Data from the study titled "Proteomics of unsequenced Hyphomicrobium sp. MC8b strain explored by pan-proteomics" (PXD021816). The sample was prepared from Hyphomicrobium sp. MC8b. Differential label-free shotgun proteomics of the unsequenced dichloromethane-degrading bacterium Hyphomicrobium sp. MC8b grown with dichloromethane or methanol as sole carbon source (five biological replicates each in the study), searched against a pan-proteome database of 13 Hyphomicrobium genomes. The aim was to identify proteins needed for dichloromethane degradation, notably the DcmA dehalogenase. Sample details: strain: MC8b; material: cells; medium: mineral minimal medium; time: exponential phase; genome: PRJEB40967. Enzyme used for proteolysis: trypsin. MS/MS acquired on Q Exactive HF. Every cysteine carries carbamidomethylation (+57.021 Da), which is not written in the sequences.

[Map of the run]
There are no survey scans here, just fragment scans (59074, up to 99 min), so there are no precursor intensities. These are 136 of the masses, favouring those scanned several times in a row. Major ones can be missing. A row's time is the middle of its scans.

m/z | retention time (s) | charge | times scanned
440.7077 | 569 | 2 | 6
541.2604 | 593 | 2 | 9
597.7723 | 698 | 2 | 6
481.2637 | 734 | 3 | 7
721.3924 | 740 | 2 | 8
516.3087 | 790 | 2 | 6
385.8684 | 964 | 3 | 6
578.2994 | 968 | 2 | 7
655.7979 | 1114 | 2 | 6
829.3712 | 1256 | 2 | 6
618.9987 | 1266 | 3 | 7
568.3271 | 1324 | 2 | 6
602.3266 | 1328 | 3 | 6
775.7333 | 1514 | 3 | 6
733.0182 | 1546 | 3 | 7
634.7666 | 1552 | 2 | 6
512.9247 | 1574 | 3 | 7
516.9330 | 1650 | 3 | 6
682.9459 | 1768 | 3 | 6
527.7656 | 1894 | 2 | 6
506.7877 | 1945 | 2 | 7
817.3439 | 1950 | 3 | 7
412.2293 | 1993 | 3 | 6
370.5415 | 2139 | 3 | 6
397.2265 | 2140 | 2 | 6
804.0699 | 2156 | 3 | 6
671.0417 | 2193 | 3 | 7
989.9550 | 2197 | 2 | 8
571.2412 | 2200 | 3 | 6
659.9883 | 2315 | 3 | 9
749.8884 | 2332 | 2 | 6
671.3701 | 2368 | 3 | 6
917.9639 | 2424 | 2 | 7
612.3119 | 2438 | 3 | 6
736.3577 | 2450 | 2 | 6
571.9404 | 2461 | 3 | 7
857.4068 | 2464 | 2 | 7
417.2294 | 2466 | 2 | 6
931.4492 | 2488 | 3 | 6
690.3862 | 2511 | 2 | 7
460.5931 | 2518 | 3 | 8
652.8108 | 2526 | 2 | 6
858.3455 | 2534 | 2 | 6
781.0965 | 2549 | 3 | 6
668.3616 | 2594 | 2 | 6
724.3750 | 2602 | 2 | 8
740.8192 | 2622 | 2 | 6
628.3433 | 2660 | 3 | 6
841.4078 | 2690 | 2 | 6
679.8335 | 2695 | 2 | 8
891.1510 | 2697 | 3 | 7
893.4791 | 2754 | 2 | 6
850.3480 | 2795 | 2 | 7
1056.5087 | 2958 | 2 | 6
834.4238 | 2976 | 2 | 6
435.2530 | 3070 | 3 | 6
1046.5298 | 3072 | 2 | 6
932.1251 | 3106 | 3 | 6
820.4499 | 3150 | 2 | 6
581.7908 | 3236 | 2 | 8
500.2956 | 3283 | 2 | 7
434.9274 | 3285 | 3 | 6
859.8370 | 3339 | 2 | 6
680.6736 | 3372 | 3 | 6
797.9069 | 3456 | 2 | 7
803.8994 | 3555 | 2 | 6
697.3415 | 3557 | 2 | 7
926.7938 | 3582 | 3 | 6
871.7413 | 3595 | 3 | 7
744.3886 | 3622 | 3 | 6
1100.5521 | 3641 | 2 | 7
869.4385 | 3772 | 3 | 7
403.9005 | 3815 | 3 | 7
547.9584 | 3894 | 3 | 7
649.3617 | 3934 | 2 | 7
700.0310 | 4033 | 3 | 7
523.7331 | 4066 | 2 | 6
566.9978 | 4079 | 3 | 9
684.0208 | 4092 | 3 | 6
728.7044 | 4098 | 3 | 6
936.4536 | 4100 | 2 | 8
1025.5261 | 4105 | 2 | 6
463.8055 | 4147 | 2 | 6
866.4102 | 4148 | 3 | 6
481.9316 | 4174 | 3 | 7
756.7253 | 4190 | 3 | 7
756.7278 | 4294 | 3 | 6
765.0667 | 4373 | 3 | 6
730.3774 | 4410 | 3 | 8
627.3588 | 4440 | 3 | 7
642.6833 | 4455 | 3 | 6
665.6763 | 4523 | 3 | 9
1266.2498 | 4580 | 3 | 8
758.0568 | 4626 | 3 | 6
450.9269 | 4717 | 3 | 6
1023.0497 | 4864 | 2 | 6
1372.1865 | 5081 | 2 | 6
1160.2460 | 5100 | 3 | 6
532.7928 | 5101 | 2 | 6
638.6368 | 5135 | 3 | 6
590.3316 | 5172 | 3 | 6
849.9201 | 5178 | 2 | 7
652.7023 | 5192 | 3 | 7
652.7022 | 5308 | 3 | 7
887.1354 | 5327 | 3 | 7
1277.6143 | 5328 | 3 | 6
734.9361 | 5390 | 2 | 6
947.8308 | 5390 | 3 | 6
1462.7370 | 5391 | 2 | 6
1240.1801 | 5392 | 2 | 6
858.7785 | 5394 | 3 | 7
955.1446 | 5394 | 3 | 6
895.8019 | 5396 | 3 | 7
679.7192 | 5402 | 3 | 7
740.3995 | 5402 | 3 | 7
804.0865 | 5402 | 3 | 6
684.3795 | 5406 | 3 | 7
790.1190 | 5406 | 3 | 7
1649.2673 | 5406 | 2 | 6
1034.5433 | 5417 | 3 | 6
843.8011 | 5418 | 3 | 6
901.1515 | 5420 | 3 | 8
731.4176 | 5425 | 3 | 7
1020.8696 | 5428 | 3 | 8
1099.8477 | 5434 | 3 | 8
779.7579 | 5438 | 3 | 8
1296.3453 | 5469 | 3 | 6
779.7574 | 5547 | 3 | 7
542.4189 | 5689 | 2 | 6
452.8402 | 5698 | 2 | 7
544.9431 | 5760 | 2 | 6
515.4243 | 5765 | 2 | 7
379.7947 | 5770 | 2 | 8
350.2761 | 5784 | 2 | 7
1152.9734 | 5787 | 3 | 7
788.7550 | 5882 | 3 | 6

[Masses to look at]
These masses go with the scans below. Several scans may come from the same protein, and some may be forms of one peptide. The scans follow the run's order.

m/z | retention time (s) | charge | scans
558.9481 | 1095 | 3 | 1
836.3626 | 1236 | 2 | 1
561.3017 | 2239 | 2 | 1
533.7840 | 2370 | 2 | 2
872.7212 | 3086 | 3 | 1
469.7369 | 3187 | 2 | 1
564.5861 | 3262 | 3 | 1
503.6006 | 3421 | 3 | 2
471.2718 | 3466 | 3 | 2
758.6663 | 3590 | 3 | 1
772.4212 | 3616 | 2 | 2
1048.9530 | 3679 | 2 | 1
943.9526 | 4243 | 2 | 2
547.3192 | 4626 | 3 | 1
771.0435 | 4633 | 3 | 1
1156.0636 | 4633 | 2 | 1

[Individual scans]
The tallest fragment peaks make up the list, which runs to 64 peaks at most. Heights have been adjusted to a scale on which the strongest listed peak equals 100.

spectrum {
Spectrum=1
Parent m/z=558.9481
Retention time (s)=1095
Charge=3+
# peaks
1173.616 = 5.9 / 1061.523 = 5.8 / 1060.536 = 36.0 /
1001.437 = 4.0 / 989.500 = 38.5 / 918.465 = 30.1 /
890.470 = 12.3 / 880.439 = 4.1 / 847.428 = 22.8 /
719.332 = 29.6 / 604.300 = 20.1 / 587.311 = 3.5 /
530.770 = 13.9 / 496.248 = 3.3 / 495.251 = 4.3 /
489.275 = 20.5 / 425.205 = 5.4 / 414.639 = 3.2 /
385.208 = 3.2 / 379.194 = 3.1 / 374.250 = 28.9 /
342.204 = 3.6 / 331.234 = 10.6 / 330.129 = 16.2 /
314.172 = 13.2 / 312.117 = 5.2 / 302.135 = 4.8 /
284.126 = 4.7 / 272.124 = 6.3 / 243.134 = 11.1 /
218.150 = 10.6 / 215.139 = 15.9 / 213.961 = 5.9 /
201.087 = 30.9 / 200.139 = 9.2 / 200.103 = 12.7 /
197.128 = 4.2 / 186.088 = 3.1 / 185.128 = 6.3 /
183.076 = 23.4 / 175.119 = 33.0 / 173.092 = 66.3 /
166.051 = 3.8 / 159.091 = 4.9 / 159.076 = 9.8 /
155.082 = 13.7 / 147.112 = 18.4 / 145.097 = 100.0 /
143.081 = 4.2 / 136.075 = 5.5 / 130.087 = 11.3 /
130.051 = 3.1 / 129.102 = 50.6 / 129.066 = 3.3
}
Candidates:
#1 TAEAELAAAKDDS[Formyl]AKR: 75%
#2 TAEAELAAAKDDSAK[Formyl]R: 15%
Marked peaks for the leading candidate: int. AA (143.081), a2 (145.097), b2-H2O (155.082), b2 (173.092), y1 (175.119), int. AE-H2O (183.076), int. LA (185.128), int. AK (200.139), int. AE (201.087), int. EL-CO (215.139), int. EL (243.134), int. AEA (272.124), b3-H2O (284.126), b3 (302.135), int. EAE-H2O (312.117), int. AEL (314.172), int. EAE (330.129), y3 (374.250), int. AELA (385.208), y4 (489.275), y9(2+) (495.251), y10(2+) (530.770), y11(2+) (587.311), y5 (604.300), y6 (719.332), y7 (847.428), y8 (918.465), y9 (989.500), y10 (1060.536), y11 (1173.616)

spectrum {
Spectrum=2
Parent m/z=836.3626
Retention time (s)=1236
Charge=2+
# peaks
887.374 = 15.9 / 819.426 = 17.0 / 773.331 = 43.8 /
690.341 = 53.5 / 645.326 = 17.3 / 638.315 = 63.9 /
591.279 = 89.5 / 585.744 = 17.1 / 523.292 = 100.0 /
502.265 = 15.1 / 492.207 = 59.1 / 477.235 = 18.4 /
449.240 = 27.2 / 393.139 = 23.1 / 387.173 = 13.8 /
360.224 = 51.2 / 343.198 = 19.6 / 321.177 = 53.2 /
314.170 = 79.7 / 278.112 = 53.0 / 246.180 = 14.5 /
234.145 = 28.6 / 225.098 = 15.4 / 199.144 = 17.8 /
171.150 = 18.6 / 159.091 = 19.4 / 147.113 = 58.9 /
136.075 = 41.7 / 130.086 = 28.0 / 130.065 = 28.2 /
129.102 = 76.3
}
Candidates: unidentified

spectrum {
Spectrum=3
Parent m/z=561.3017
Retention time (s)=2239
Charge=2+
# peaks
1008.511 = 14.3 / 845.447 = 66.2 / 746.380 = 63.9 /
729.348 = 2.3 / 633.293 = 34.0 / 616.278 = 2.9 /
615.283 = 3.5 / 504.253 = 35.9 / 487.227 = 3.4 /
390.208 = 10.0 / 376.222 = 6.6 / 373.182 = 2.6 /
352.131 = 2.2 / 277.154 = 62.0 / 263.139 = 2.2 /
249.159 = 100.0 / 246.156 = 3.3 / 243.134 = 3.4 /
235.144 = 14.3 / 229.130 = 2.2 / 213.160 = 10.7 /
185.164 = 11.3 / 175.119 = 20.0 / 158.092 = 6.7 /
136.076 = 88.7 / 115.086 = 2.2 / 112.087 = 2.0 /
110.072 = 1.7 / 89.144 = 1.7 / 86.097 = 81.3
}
Candidates:
#1 IYVLENGSAR: 99%
Marked peaks: immonium L/I (86.097), immonium R-NH3 (112.087), immonium Y (136.076), y1-NH3 (158.092), y1 (175.119), int. VL-CO (185.164), int. VL (213.160), y2-NH3 (229.130), int. YV-CO (235.144), int. LE (243.134), y2 (246.156), a2 (249.159), int. YV (263.139), b2 (277.154), y4-NH3 (373.182), b3 (376.222), y4 (390.208), y5-NH3 (487.227), y5 (504.253), y6-H2O (615.283), y6 (633.293), y7-NH3 (729.348), y7 (746.380), y8 (845.447), y9 (1008.511)

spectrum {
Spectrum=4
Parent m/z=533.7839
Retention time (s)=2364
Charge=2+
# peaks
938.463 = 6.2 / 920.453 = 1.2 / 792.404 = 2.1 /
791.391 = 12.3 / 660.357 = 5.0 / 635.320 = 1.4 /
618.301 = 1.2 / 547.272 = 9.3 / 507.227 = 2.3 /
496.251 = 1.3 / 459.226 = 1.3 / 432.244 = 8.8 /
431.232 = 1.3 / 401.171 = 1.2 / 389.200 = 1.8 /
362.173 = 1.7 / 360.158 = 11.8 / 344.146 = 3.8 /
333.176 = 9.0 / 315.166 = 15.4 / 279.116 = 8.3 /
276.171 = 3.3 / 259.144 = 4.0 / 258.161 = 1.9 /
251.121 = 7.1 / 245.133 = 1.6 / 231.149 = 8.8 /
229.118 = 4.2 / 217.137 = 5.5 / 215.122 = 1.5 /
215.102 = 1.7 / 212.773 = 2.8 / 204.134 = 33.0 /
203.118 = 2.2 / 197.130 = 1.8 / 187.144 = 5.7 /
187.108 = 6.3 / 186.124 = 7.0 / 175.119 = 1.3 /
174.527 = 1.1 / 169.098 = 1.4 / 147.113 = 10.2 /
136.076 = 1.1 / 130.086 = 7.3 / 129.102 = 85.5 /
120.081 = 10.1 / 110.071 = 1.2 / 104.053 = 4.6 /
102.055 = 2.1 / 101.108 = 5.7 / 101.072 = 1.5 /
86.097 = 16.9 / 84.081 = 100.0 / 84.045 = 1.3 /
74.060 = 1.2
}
Candidates:
#1 KFMIDVEGK: 99%
Marked peaks: immonium E-H2O (84.045), immonium K-NH3 (84.081), immonium L/I (86.097), a1 (101.108), immonium E (102.055), immonium M (104.053), immonium F (120.081), y1-H2O (129.102), y1-NH3 (130.086), y1 (147.113), y2-H2O (186.124), y2-NH3 (187.108), y2 (204.134), b2-H2O (258.161), b2-NH3 (259.144), b2 (276.171), y3-H2O (315.166), y3 (333.176), int. DVE (344.146), int. MID (360.158), b3-H2O (389.200), y4 (432.244), int. MIDV (459.226), int. FMID (507.227), y5 (547.272), b5 (635.320), y6 (660.357), y7 (791.391), b8 (920.453), y8 (938.463)

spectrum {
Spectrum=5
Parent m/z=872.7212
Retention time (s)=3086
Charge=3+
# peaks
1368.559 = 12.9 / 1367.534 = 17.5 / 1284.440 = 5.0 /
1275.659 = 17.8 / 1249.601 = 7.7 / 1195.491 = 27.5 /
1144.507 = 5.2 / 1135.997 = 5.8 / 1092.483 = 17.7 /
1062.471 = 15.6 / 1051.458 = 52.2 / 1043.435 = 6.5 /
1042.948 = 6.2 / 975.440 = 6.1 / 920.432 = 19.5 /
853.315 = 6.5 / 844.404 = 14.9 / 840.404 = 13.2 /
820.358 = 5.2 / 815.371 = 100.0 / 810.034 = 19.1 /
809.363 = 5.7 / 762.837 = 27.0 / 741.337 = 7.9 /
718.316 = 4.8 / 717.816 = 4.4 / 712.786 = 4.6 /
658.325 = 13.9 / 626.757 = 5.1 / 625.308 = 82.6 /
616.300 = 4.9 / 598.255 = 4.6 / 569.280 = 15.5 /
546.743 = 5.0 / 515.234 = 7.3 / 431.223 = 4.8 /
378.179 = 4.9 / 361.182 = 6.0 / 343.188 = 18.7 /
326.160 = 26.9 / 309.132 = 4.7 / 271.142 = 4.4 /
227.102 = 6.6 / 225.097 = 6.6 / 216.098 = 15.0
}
Candidates:
#1 GDWRPEVHDCDGLSMWTGRGER: 90%
Marked peaks: int. PE (227.102), int. WR (343.188), y3 (361.182), y7(2+) (431.223), b4 (515.234), b9(2+) (546.743), int. WRPE (569.280), y11-H2O(2+) (616.300), y11(2+) (625.308), b10(2+) (626.757), y6-NH3 (658.325), b12(2+) (712.786), b6 (741.337), y13(2+) (762.837), y20(3+) (815.371), y14(2+) (820.358), b7 (840.404), y7-NH3 (844.404), y8-NH3 (975.440), y18-NH3(2+) (1042.948), y18(2+) (1051.458), y9-NH3 (1062.471), b9 (1092.483), y11 (1249.601), b11 (1367.534)

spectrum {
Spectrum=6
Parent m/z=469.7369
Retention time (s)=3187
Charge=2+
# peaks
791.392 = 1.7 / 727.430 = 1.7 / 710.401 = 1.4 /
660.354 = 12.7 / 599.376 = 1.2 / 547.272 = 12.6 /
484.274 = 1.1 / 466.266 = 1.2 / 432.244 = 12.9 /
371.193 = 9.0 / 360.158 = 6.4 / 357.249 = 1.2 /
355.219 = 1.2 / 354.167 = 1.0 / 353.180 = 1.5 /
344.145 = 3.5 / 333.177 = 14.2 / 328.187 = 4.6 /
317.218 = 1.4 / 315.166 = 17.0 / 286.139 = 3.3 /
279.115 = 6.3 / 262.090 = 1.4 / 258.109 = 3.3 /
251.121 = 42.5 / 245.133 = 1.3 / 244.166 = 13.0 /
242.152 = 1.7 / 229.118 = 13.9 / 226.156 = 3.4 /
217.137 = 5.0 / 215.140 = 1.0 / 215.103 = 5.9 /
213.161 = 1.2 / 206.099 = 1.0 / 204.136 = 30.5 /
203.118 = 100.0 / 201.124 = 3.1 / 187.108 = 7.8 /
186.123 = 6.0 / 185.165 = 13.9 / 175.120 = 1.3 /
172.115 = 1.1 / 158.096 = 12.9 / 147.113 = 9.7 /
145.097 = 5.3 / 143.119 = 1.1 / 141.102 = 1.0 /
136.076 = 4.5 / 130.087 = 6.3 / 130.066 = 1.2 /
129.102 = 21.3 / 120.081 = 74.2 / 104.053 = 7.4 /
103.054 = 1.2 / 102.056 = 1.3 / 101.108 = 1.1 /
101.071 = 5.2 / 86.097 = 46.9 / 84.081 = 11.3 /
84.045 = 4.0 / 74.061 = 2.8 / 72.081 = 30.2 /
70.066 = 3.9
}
Against scan 4, this peptide measures about 128.09 Da lighter. Recurring here: that scan's y1, y2, y3, y4, y5, y6 and y7.
Candidates:
#1 FMIDVEGK: 99%
Marked peaks: immonium V (72.081), immonium E-H2O (84.045), immonium K-NH3 (84.081), immonium L/I (86.097), immonium K (101.108), immonium E (102.056), immonium M (104.053), immonium F (120.081), y1-H2O (129.102), y1-NH3 (130.087), y1 (147.113), y2-H2O (186.123), y2-NH3 (187.108), int. ID-CO (201.124), y2 (204.136), int. DV (215.103), int. MI-CO (217.137), int. ID (229.118), int. MI (245.133), a2 (251.121), b2 (279.115), int. VEG (286.139), y3-H2O (315.166), int. IDV (328.187), y3 (333.177), int. DVE (344.145), int. MID (360.158), y4 (432.244), y5 (547.272), y6 (660.354), y7 (791.392)

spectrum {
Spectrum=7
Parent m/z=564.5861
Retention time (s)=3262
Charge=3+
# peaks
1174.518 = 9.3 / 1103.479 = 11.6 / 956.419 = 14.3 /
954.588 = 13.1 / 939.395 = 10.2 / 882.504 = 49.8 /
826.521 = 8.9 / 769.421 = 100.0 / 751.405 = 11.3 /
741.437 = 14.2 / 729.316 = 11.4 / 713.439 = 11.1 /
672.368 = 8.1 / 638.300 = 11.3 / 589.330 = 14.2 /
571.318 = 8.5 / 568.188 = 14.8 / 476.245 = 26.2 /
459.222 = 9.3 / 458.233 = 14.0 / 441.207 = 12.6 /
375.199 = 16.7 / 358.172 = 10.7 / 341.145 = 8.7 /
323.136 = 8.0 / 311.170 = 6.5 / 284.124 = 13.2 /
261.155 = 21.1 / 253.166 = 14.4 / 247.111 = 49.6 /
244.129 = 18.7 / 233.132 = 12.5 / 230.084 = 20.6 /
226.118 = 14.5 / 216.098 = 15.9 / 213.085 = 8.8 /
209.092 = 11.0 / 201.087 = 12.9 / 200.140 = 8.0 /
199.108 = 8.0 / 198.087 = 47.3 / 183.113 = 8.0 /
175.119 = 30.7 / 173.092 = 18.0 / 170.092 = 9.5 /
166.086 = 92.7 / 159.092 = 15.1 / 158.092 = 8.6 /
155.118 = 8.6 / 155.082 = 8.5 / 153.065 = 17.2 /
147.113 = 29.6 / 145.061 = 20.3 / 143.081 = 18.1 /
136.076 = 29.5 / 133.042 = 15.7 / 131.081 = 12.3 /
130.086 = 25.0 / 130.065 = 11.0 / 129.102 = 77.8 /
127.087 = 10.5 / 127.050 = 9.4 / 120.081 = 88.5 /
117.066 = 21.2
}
Candidates: no reliable match

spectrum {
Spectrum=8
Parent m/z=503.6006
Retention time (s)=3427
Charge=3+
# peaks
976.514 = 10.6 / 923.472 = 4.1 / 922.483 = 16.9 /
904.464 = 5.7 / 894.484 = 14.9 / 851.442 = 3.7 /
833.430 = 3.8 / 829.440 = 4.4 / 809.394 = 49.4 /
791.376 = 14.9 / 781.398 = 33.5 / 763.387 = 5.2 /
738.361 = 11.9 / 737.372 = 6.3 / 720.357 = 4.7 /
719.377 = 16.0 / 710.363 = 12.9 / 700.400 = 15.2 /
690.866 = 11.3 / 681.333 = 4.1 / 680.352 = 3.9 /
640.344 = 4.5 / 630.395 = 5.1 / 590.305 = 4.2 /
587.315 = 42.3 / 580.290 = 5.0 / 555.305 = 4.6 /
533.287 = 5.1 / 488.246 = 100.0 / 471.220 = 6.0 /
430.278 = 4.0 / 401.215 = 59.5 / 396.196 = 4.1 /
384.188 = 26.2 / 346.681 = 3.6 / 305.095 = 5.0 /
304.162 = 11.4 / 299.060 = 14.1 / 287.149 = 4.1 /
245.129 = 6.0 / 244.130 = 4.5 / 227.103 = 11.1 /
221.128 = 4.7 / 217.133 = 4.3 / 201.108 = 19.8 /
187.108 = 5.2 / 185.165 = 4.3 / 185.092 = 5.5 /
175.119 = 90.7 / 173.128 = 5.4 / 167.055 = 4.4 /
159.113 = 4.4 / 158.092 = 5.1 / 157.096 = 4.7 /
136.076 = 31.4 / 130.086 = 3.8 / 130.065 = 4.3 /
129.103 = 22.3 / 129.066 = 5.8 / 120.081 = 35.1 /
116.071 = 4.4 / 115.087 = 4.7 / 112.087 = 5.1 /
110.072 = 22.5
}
Candidates:
#1 AGTFRFELVSPER: 99%
Marked peaks: immonium R-NH3 (112.087), immonium F (120.081), b2 (129.066), int. SP-CO (157.096), y1-NH3 (158.092), int. VS-CO (159.113), y1 (175.119), int. SP (185.092), int. VS (187.108), y3(2+) (201.108), int. PE (227.103), y2 (304.162), y3-NH3 (384.188), b7-H2O(2+) (396.196), y3 (401.215), y4-NH3 (471.220), y4 (488.246), b5 (533.287), int. FRFE (580.290), y5 (587.315), y10(2+) (640.344), b6 (680.352), y11(2+) (690.866), y6 (700.400), y12(2+) (719.377), a7 (781.398), b7-H2O (791.376), b7 (809.394), y7 (829.440), a8 (894.484), b8-H2O (904.464), b8 (922.483), y8 (976.514)

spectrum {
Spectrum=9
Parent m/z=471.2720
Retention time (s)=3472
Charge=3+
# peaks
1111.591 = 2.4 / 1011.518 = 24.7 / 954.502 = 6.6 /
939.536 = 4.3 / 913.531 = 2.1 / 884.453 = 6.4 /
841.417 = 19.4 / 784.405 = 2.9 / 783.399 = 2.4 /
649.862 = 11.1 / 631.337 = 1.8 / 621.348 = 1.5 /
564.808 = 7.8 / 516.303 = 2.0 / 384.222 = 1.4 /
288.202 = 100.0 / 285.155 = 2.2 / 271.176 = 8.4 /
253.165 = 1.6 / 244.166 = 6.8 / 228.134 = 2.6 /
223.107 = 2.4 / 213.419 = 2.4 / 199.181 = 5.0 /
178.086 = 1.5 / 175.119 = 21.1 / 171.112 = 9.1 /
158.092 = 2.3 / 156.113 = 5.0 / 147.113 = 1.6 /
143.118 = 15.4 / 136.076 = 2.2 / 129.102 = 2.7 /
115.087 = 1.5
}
Candidates:
#1 IGLGGLGGRDLDLR: 90%
Marked peaks: a2 (143.118), y1-NH3 (158.092), b2 (171.112), y1 (175.119), int. GLG (228.134), y2-NH3 (271.176), int. GLGG (285.155), y2 (288.202), y11(2+) (564.808), y12(2+) (621.348), y5 (631.337), y13(2+) (649.862), y8-NH3 (884.453), y11-NH3 (1111.591)

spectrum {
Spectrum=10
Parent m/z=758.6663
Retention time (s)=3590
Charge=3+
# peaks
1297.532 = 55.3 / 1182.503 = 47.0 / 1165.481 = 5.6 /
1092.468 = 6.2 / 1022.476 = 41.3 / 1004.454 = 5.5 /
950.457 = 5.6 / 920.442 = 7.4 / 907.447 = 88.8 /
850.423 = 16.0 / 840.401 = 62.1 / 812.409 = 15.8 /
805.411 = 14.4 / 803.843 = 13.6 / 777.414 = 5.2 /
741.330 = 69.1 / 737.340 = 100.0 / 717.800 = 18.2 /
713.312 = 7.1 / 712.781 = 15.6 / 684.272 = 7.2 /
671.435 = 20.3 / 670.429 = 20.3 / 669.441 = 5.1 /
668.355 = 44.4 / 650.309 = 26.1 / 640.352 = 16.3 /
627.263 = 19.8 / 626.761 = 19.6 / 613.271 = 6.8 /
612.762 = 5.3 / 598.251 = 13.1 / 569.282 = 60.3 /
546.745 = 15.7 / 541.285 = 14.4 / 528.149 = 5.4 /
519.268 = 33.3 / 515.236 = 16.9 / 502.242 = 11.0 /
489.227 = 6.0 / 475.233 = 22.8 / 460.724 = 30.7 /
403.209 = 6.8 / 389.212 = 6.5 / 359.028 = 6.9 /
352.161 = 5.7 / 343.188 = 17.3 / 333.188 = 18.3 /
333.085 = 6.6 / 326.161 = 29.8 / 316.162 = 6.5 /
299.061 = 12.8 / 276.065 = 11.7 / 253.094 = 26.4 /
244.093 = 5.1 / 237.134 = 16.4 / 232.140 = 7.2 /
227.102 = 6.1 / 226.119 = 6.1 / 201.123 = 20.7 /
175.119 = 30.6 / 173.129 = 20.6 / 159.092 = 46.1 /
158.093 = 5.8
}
Relative to scan 5, the neutral mass is about 342.16 Da lighter. The peaks in common include scan 5's b4, b6, b7, b9(2+), b10(2+) and b12(2+). Shifted by that mass: scan 5's y11 to 907.447 (y8 here).
Candidates:
#1 GDWRPEVHDCDGLSMWTGR: 99%
Marked peaks: y1-NH3 (158.093), immonium W (159.092), int. LS-CO (173.129), y1 (175.119), int. LS (201.123), int. PE (227.102), y2 (232.140), int. VH (237.134), int. HD (253.094), int. DC (276.065), y3-NH3 (316.162), int. CDG (333.085), y3 (333.188), int. WR (343.188), int. VHD (352.161), y4-NH3 (502.242), b4 (515.236), y4 (519.268), int. HDCD (528.149), b9(2+) (546.745), int. WRPE (569.282), b10(2+) (626.761), b10(2+) M+1 (627.263), y5 (650.309), b11(2+) (684.272), b12(2+) (712.781), y12(2+) (717.800), y6 (737.340), b6 (741.330), b14-H2O(2+) (803.843), a7 (812.409), b7 (840.401), y7 (850.423), y8 (907.447), y9-H2O (1004.454), y9 (1022.476), y10-NH3 (1165.481), y10 (1182.503), y11 (1297.532)

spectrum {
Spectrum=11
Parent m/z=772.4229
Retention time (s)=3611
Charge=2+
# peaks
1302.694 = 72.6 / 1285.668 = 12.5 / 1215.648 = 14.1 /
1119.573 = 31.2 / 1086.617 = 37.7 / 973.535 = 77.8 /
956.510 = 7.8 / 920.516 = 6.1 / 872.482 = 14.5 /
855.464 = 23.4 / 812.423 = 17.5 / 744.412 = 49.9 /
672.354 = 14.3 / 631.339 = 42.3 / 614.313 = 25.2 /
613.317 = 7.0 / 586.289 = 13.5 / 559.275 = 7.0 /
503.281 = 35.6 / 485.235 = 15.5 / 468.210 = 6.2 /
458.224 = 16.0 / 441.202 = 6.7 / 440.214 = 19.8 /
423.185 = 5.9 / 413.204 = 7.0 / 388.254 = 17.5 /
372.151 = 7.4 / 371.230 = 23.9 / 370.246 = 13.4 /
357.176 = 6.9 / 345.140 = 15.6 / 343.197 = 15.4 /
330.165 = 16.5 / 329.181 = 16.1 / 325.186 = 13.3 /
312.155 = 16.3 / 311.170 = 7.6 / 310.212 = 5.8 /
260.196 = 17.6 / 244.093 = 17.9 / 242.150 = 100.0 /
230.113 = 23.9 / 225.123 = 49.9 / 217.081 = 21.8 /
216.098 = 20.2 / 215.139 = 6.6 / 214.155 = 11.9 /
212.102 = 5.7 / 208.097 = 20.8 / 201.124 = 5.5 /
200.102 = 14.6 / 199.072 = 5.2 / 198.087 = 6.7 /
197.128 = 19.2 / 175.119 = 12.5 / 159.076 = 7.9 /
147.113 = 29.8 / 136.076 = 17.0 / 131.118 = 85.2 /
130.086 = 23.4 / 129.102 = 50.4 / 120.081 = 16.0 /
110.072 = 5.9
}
Candidates: unknown

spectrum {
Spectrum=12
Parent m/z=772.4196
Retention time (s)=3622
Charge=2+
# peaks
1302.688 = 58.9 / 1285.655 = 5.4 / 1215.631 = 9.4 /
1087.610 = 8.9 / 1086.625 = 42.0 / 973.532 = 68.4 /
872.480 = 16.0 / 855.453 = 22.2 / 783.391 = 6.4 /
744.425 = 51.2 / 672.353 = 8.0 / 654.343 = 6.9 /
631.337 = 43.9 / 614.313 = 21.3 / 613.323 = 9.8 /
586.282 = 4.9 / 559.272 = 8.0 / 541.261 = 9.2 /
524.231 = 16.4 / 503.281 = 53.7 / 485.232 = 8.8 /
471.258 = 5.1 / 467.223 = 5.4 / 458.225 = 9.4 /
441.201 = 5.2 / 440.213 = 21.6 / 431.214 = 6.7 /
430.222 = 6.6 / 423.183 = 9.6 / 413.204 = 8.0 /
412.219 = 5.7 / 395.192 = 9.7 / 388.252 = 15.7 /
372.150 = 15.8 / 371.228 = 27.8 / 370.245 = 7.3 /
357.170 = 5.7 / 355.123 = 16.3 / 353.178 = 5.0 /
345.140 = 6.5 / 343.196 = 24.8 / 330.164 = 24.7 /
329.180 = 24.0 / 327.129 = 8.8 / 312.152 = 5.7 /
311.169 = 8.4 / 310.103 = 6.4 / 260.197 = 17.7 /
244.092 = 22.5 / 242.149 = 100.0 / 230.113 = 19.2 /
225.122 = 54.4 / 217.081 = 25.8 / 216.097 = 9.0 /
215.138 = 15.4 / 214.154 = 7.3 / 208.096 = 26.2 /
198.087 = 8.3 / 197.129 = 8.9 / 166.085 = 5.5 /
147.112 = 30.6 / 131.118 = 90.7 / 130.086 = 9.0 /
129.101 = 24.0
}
Candidates: no confident match

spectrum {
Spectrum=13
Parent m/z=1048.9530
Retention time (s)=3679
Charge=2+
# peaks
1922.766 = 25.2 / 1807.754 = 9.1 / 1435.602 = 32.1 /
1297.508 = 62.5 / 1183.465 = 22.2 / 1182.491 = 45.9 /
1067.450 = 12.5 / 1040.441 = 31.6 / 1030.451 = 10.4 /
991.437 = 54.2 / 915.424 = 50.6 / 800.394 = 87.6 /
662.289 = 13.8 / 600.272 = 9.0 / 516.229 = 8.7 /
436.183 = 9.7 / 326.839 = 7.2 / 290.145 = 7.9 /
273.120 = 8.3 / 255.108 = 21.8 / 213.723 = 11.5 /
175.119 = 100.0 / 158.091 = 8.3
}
Candidates:
#1 DRNFENYQDDSLFYDR: 99%
Marked peaks: y1-NH3 (158.091), y1 (175.119), b2-NH3 (255.108), y2-NH3 (273.120), y2 (290.145), y3-NH3 (436.183), b4-NH3 (516.229), y4 (600.272), b5 (662.289), y6 (800.394), y7 (915.424), y15(2+) (991.437), y8 (1030.451), precursor-NH3(2+) (1040.441), b8 (1067.450), b9 (1182.491), b10 (1297.508), y11 (1435.602), b14 (1807.754), b15 (1922.766)

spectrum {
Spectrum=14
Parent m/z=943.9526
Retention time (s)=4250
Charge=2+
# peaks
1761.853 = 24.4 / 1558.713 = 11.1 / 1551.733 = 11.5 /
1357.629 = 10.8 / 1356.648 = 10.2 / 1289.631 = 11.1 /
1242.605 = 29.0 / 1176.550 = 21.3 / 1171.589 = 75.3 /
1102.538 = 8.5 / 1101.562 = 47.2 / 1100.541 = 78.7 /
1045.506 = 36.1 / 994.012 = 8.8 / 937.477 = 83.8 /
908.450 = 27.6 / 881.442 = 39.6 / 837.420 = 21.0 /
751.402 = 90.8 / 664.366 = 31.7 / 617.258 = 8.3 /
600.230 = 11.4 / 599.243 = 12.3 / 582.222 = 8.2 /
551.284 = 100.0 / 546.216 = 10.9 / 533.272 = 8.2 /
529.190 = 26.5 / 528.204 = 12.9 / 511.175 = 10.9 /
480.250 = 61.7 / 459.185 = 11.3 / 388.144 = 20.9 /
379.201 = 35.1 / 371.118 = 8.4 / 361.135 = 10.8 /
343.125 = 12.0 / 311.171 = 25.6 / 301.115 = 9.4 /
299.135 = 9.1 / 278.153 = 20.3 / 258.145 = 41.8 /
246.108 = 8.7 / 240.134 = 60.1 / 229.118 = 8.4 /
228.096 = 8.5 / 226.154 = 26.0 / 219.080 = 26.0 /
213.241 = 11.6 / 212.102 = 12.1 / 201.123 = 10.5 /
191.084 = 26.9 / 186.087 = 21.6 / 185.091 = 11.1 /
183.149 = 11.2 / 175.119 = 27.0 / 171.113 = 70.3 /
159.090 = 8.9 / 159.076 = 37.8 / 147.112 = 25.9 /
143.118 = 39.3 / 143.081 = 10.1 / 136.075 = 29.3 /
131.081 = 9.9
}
Candidates:
#1 VASASDNAAYWSIATTMK: 99%
Marked peaks: int. AS-CO (131.081), immonium Y (136.075), int. AA (143.081), a2 (143.118), y1 (147.112), int. AS (159.076), immonium W (159.090), b2 (171.113), int. NA (186.087), int. SI (201.123), int. SAS-H2O (228.096), b3-H2O (240.134), int. SAS (246.108), b3 (258.145), y2 (278.153), int. DNA (301.115), b4-H2O (311.171), int. SASD (361.135), y3 (379.201), int. ASDN (388.144), y4 (480.250), y5-H2O (533.272), y5 (551.284), y6 (664.366), y7 (751.402), y8 (937.477), y9 (1100.541), y10 (1171.589), y11 (1242.605), y12 (1356.648), y14 (1558.713)

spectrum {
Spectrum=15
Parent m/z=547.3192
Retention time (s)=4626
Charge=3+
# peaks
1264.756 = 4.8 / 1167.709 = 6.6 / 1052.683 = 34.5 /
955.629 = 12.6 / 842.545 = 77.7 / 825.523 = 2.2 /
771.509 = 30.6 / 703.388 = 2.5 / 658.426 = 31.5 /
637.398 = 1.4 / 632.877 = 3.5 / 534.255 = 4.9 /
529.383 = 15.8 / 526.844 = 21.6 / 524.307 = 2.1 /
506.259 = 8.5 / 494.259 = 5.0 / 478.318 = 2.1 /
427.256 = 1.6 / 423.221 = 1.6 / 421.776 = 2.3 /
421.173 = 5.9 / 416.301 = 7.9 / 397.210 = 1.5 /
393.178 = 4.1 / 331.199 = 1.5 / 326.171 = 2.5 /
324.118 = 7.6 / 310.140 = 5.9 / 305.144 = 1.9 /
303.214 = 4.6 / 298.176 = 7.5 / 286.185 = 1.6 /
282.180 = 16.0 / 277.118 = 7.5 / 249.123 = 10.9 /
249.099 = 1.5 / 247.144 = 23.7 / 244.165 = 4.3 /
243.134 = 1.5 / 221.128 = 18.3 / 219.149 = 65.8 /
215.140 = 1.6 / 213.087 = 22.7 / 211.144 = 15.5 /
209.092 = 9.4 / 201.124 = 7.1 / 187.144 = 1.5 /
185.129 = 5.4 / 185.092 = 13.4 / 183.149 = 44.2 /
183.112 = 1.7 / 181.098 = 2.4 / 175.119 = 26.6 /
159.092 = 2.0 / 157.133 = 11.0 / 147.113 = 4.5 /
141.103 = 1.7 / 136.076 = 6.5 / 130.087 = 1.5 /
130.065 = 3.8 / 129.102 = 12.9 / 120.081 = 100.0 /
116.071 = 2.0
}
Candidates:
#1 VFEPDPIAIEILKR: 99%
Marked peaks: immonium F (120.081), int. IA-CO (157.133), y1 (175.119), int. PI-CO (183.149), int. PD-CO (185.092), int. IA (185.129), int. PI (211.144), int. PD (213.087), int. IE-CO (215.140), a2 (219.149), int. IE (243.134), b2 (247.144), int. FE-CO (249.123), int. FE (277.118), int. PIA (282.180), y2-NH3 (286.185), y2 (303.214), int. PDP (310.140), int. DPI (326.171), int. DPIA (397.210), y3 (416.301), y7(2+) (421.776), int. PDPI (423.221), int. IAIE (427.256), y8(2+) (478.318), int. PDPIA (494.259), int. PIAIE (524.307), y9(2+) (526.844), y4 (529.383), y5 (658.426), y6 (771.509), y7-NH3 (825.523), y7 (842.545), y8 (955.629), y9 (1052.683), y10 (1167.709), y11 (1264.756)

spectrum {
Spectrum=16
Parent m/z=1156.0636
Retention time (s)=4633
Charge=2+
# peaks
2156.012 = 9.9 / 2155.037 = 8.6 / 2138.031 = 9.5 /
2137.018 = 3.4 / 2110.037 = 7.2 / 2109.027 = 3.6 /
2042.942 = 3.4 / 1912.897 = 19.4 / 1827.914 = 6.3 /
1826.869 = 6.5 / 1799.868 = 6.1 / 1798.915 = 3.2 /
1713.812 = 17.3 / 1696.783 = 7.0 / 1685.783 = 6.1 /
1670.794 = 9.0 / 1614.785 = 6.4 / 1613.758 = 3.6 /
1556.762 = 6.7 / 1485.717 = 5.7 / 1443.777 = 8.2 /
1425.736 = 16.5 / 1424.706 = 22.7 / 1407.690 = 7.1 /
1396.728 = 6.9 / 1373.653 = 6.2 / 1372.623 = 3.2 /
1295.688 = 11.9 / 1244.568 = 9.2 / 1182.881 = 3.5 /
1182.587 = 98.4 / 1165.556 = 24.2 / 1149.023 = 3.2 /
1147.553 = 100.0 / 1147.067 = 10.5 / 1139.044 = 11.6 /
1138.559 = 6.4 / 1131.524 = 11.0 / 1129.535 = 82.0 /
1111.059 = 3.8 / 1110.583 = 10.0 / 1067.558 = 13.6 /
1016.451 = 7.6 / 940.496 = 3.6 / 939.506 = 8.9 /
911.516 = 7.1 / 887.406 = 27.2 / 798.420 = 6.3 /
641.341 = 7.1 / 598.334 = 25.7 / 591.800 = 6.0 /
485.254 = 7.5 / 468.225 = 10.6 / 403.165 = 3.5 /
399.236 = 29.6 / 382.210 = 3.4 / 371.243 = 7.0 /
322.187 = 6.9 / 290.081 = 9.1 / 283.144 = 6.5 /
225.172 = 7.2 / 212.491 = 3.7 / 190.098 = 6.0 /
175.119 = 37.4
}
Candidates:
#1 RIEGGQGGAIQDIECELYFR: 99%
Marked peaks: y1 (175.119), int. EC (290.081), y2 (322.187), a3 (371.243), b3-NH3 (382.210), b3 (399.236), int. IEC (403.165), y3-NH3 (468.225), y3 (485.254), b12(2+) (591.800), y4 (598.334), b6 (641.341), y6 (887.406), b10 (939.506), y7 (1016.451), b11 (1067.558), y8 (1129.535), precursor-H2O(2+) (1147.067), precursor-NH3(2+) (1147.553), b12-NH3 (1165.556), b12 (1182.587), y9 (1244.568), b13 (1295.688), y10 (1372.623), a14 (1396.728), b14-NH3 (1407.690), b14 (1424.706), y11 (1485.717), y12 (1556.762), y13 (1613.758), y14 (1670.794), b16-NH3 (1696.783), b16 (1713.812), b17 (1826.869), y17 (1912.897), a19 (2109.027), a19 M+1 (2110.037), b19 (2137.018), y19 (2155.037)

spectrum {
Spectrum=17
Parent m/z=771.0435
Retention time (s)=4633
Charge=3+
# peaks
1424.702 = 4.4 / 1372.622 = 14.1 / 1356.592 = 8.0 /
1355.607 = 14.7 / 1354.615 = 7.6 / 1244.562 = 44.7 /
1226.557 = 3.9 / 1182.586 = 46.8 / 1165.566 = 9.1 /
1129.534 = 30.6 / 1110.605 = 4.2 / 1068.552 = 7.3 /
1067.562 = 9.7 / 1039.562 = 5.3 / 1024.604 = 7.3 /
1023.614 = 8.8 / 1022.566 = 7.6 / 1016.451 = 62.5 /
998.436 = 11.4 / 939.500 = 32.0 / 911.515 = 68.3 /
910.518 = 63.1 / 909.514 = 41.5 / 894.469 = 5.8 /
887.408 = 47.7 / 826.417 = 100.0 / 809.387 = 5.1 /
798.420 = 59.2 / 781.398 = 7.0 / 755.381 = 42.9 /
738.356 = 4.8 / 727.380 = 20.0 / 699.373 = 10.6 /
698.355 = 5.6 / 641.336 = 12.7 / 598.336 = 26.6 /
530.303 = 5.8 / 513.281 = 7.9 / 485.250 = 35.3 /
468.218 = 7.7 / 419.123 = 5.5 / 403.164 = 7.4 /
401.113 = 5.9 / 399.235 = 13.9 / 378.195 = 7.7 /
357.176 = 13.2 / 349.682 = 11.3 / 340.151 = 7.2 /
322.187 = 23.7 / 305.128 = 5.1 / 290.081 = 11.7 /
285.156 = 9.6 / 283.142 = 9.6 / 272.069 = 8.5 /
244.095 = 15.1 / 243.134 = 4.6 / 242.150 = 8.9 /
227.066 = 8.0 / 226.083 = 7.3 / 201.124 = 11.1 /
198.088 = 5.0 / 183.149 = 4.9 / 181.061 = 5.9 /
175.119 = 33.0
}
Same neutral mass as scan 16, in a different charge state and at about the same time. Recurring here: that scan's y2, y3, y4, y6, y7, y8, y9 and y10.
Candidates:
#1 RIEGGQGGAIQDIECELYFR: 99%
Marked peaks: y1 (175.119), int. IQ (242.150), int. IE (243.134), int. QD (244.095), int. EC-H2O (272.069), int. EC (290.081), y2 (322.187), b7(2+) (349.682), int. IQD (357.176), b8(2+) (378.195), b3 (399.235), int. ECE-H2O (401.113), int. IEC (403.164), int. ECE (419.123), y3 (485.250), b5 (513.281), y4 (598.336), b6 (641.336), b7 (698.355), y5 (727.380), b8-NH3 (738.356), b8 (755.381), a9 (798.420), b9-NH3 (809.387), b9 (826.417), y6 (887.408), b10 (939.500), y7-H2O (998.436), y7 (1016.451), a11 (1039.562), b11 (1067.562), y8 (1129.534), b12-NH3 (1165.566), b12 (1182.586), y9-H2O (1226.557), y9 (1244.562), y10-H2O (1354.615), y10 (1372.622), b14 (1424.702)

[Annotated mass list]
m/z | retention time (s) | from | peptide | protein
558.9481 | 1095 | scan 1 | TAEAELAAAKDDS[Formyl]AKR (site uncertain) | atpC
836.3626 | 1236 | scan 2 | unlabelled | -
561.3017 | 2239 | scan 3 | IYVLENGSAR | Glucans biosynthesis protein (A0A1I7MTW9)
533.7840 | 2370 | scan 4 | KFMIDVEGK | Glucans biosynthesis protein (A0A1I7MTW9)
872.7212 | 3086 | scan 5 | GDWRPEVHDCDGLSMWTGRGER | Glucans biosynthesis protein (A0A1I7MTW9)
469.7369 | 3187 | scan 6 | FMIDVEGK | Glucans biosynthesis protein (A0A1I7MTW9)
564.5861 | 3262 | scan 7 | unlabelled | -
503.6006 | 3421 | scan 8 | AGTFRFELVSPER | atpC
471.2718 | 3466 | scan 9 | IGLGGLGGRDLDLR | a variant or close relative of Glucans biosynthesis protein (A0A1I7MTW9)
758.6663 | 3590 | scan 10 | GDWRPEVHDCDGLSMWTGR | Glucans biosynthesis protein (A0A1I7MTW9)
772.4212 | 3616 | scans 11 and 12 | unlabelled | -
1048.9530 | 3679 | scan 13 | DRNFENYQDDSLFYDR | Glucans biosynthesis protein (A0A1I7MTW9)
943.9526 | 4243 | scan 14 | VASASDNAAYWSIATTMK | a variant or close relative of Flagellin (N0B704)
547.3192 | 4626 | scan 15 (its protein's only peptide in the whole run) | VFEPDPIAIEILKR | Pyrroloquinoline quinone biosynthesis protein D (A0A1I7NVX6) (rests on one peptide)
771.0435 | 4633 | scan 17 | RIEGGQGGAIQDIECELYFR | Glucans biosynthesis protein (A0A1I7MTW9)
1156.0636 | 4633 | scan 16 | RIEGGQGGAIQDIECELYFR | Glucans biosynthesis protein (A0A1I7MTW9)

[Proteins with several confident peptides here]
- Scans 1 and 8: 2 peptides of ATP synthase epsilon chain (atpC, A0A1I7NTJ2, Hyphomicrobium facile). These scans cover residues 2-14 and 100-115 of its 132 residues.
- Scans 3, 4, 5, 6, 9, 10, 13, 16 and 17: 8 peptides of Glucans biosynthesis protein (SAMN04488557_0196, A0A1I7MTW9, Hyphomicrobium facile) or of its close relatives.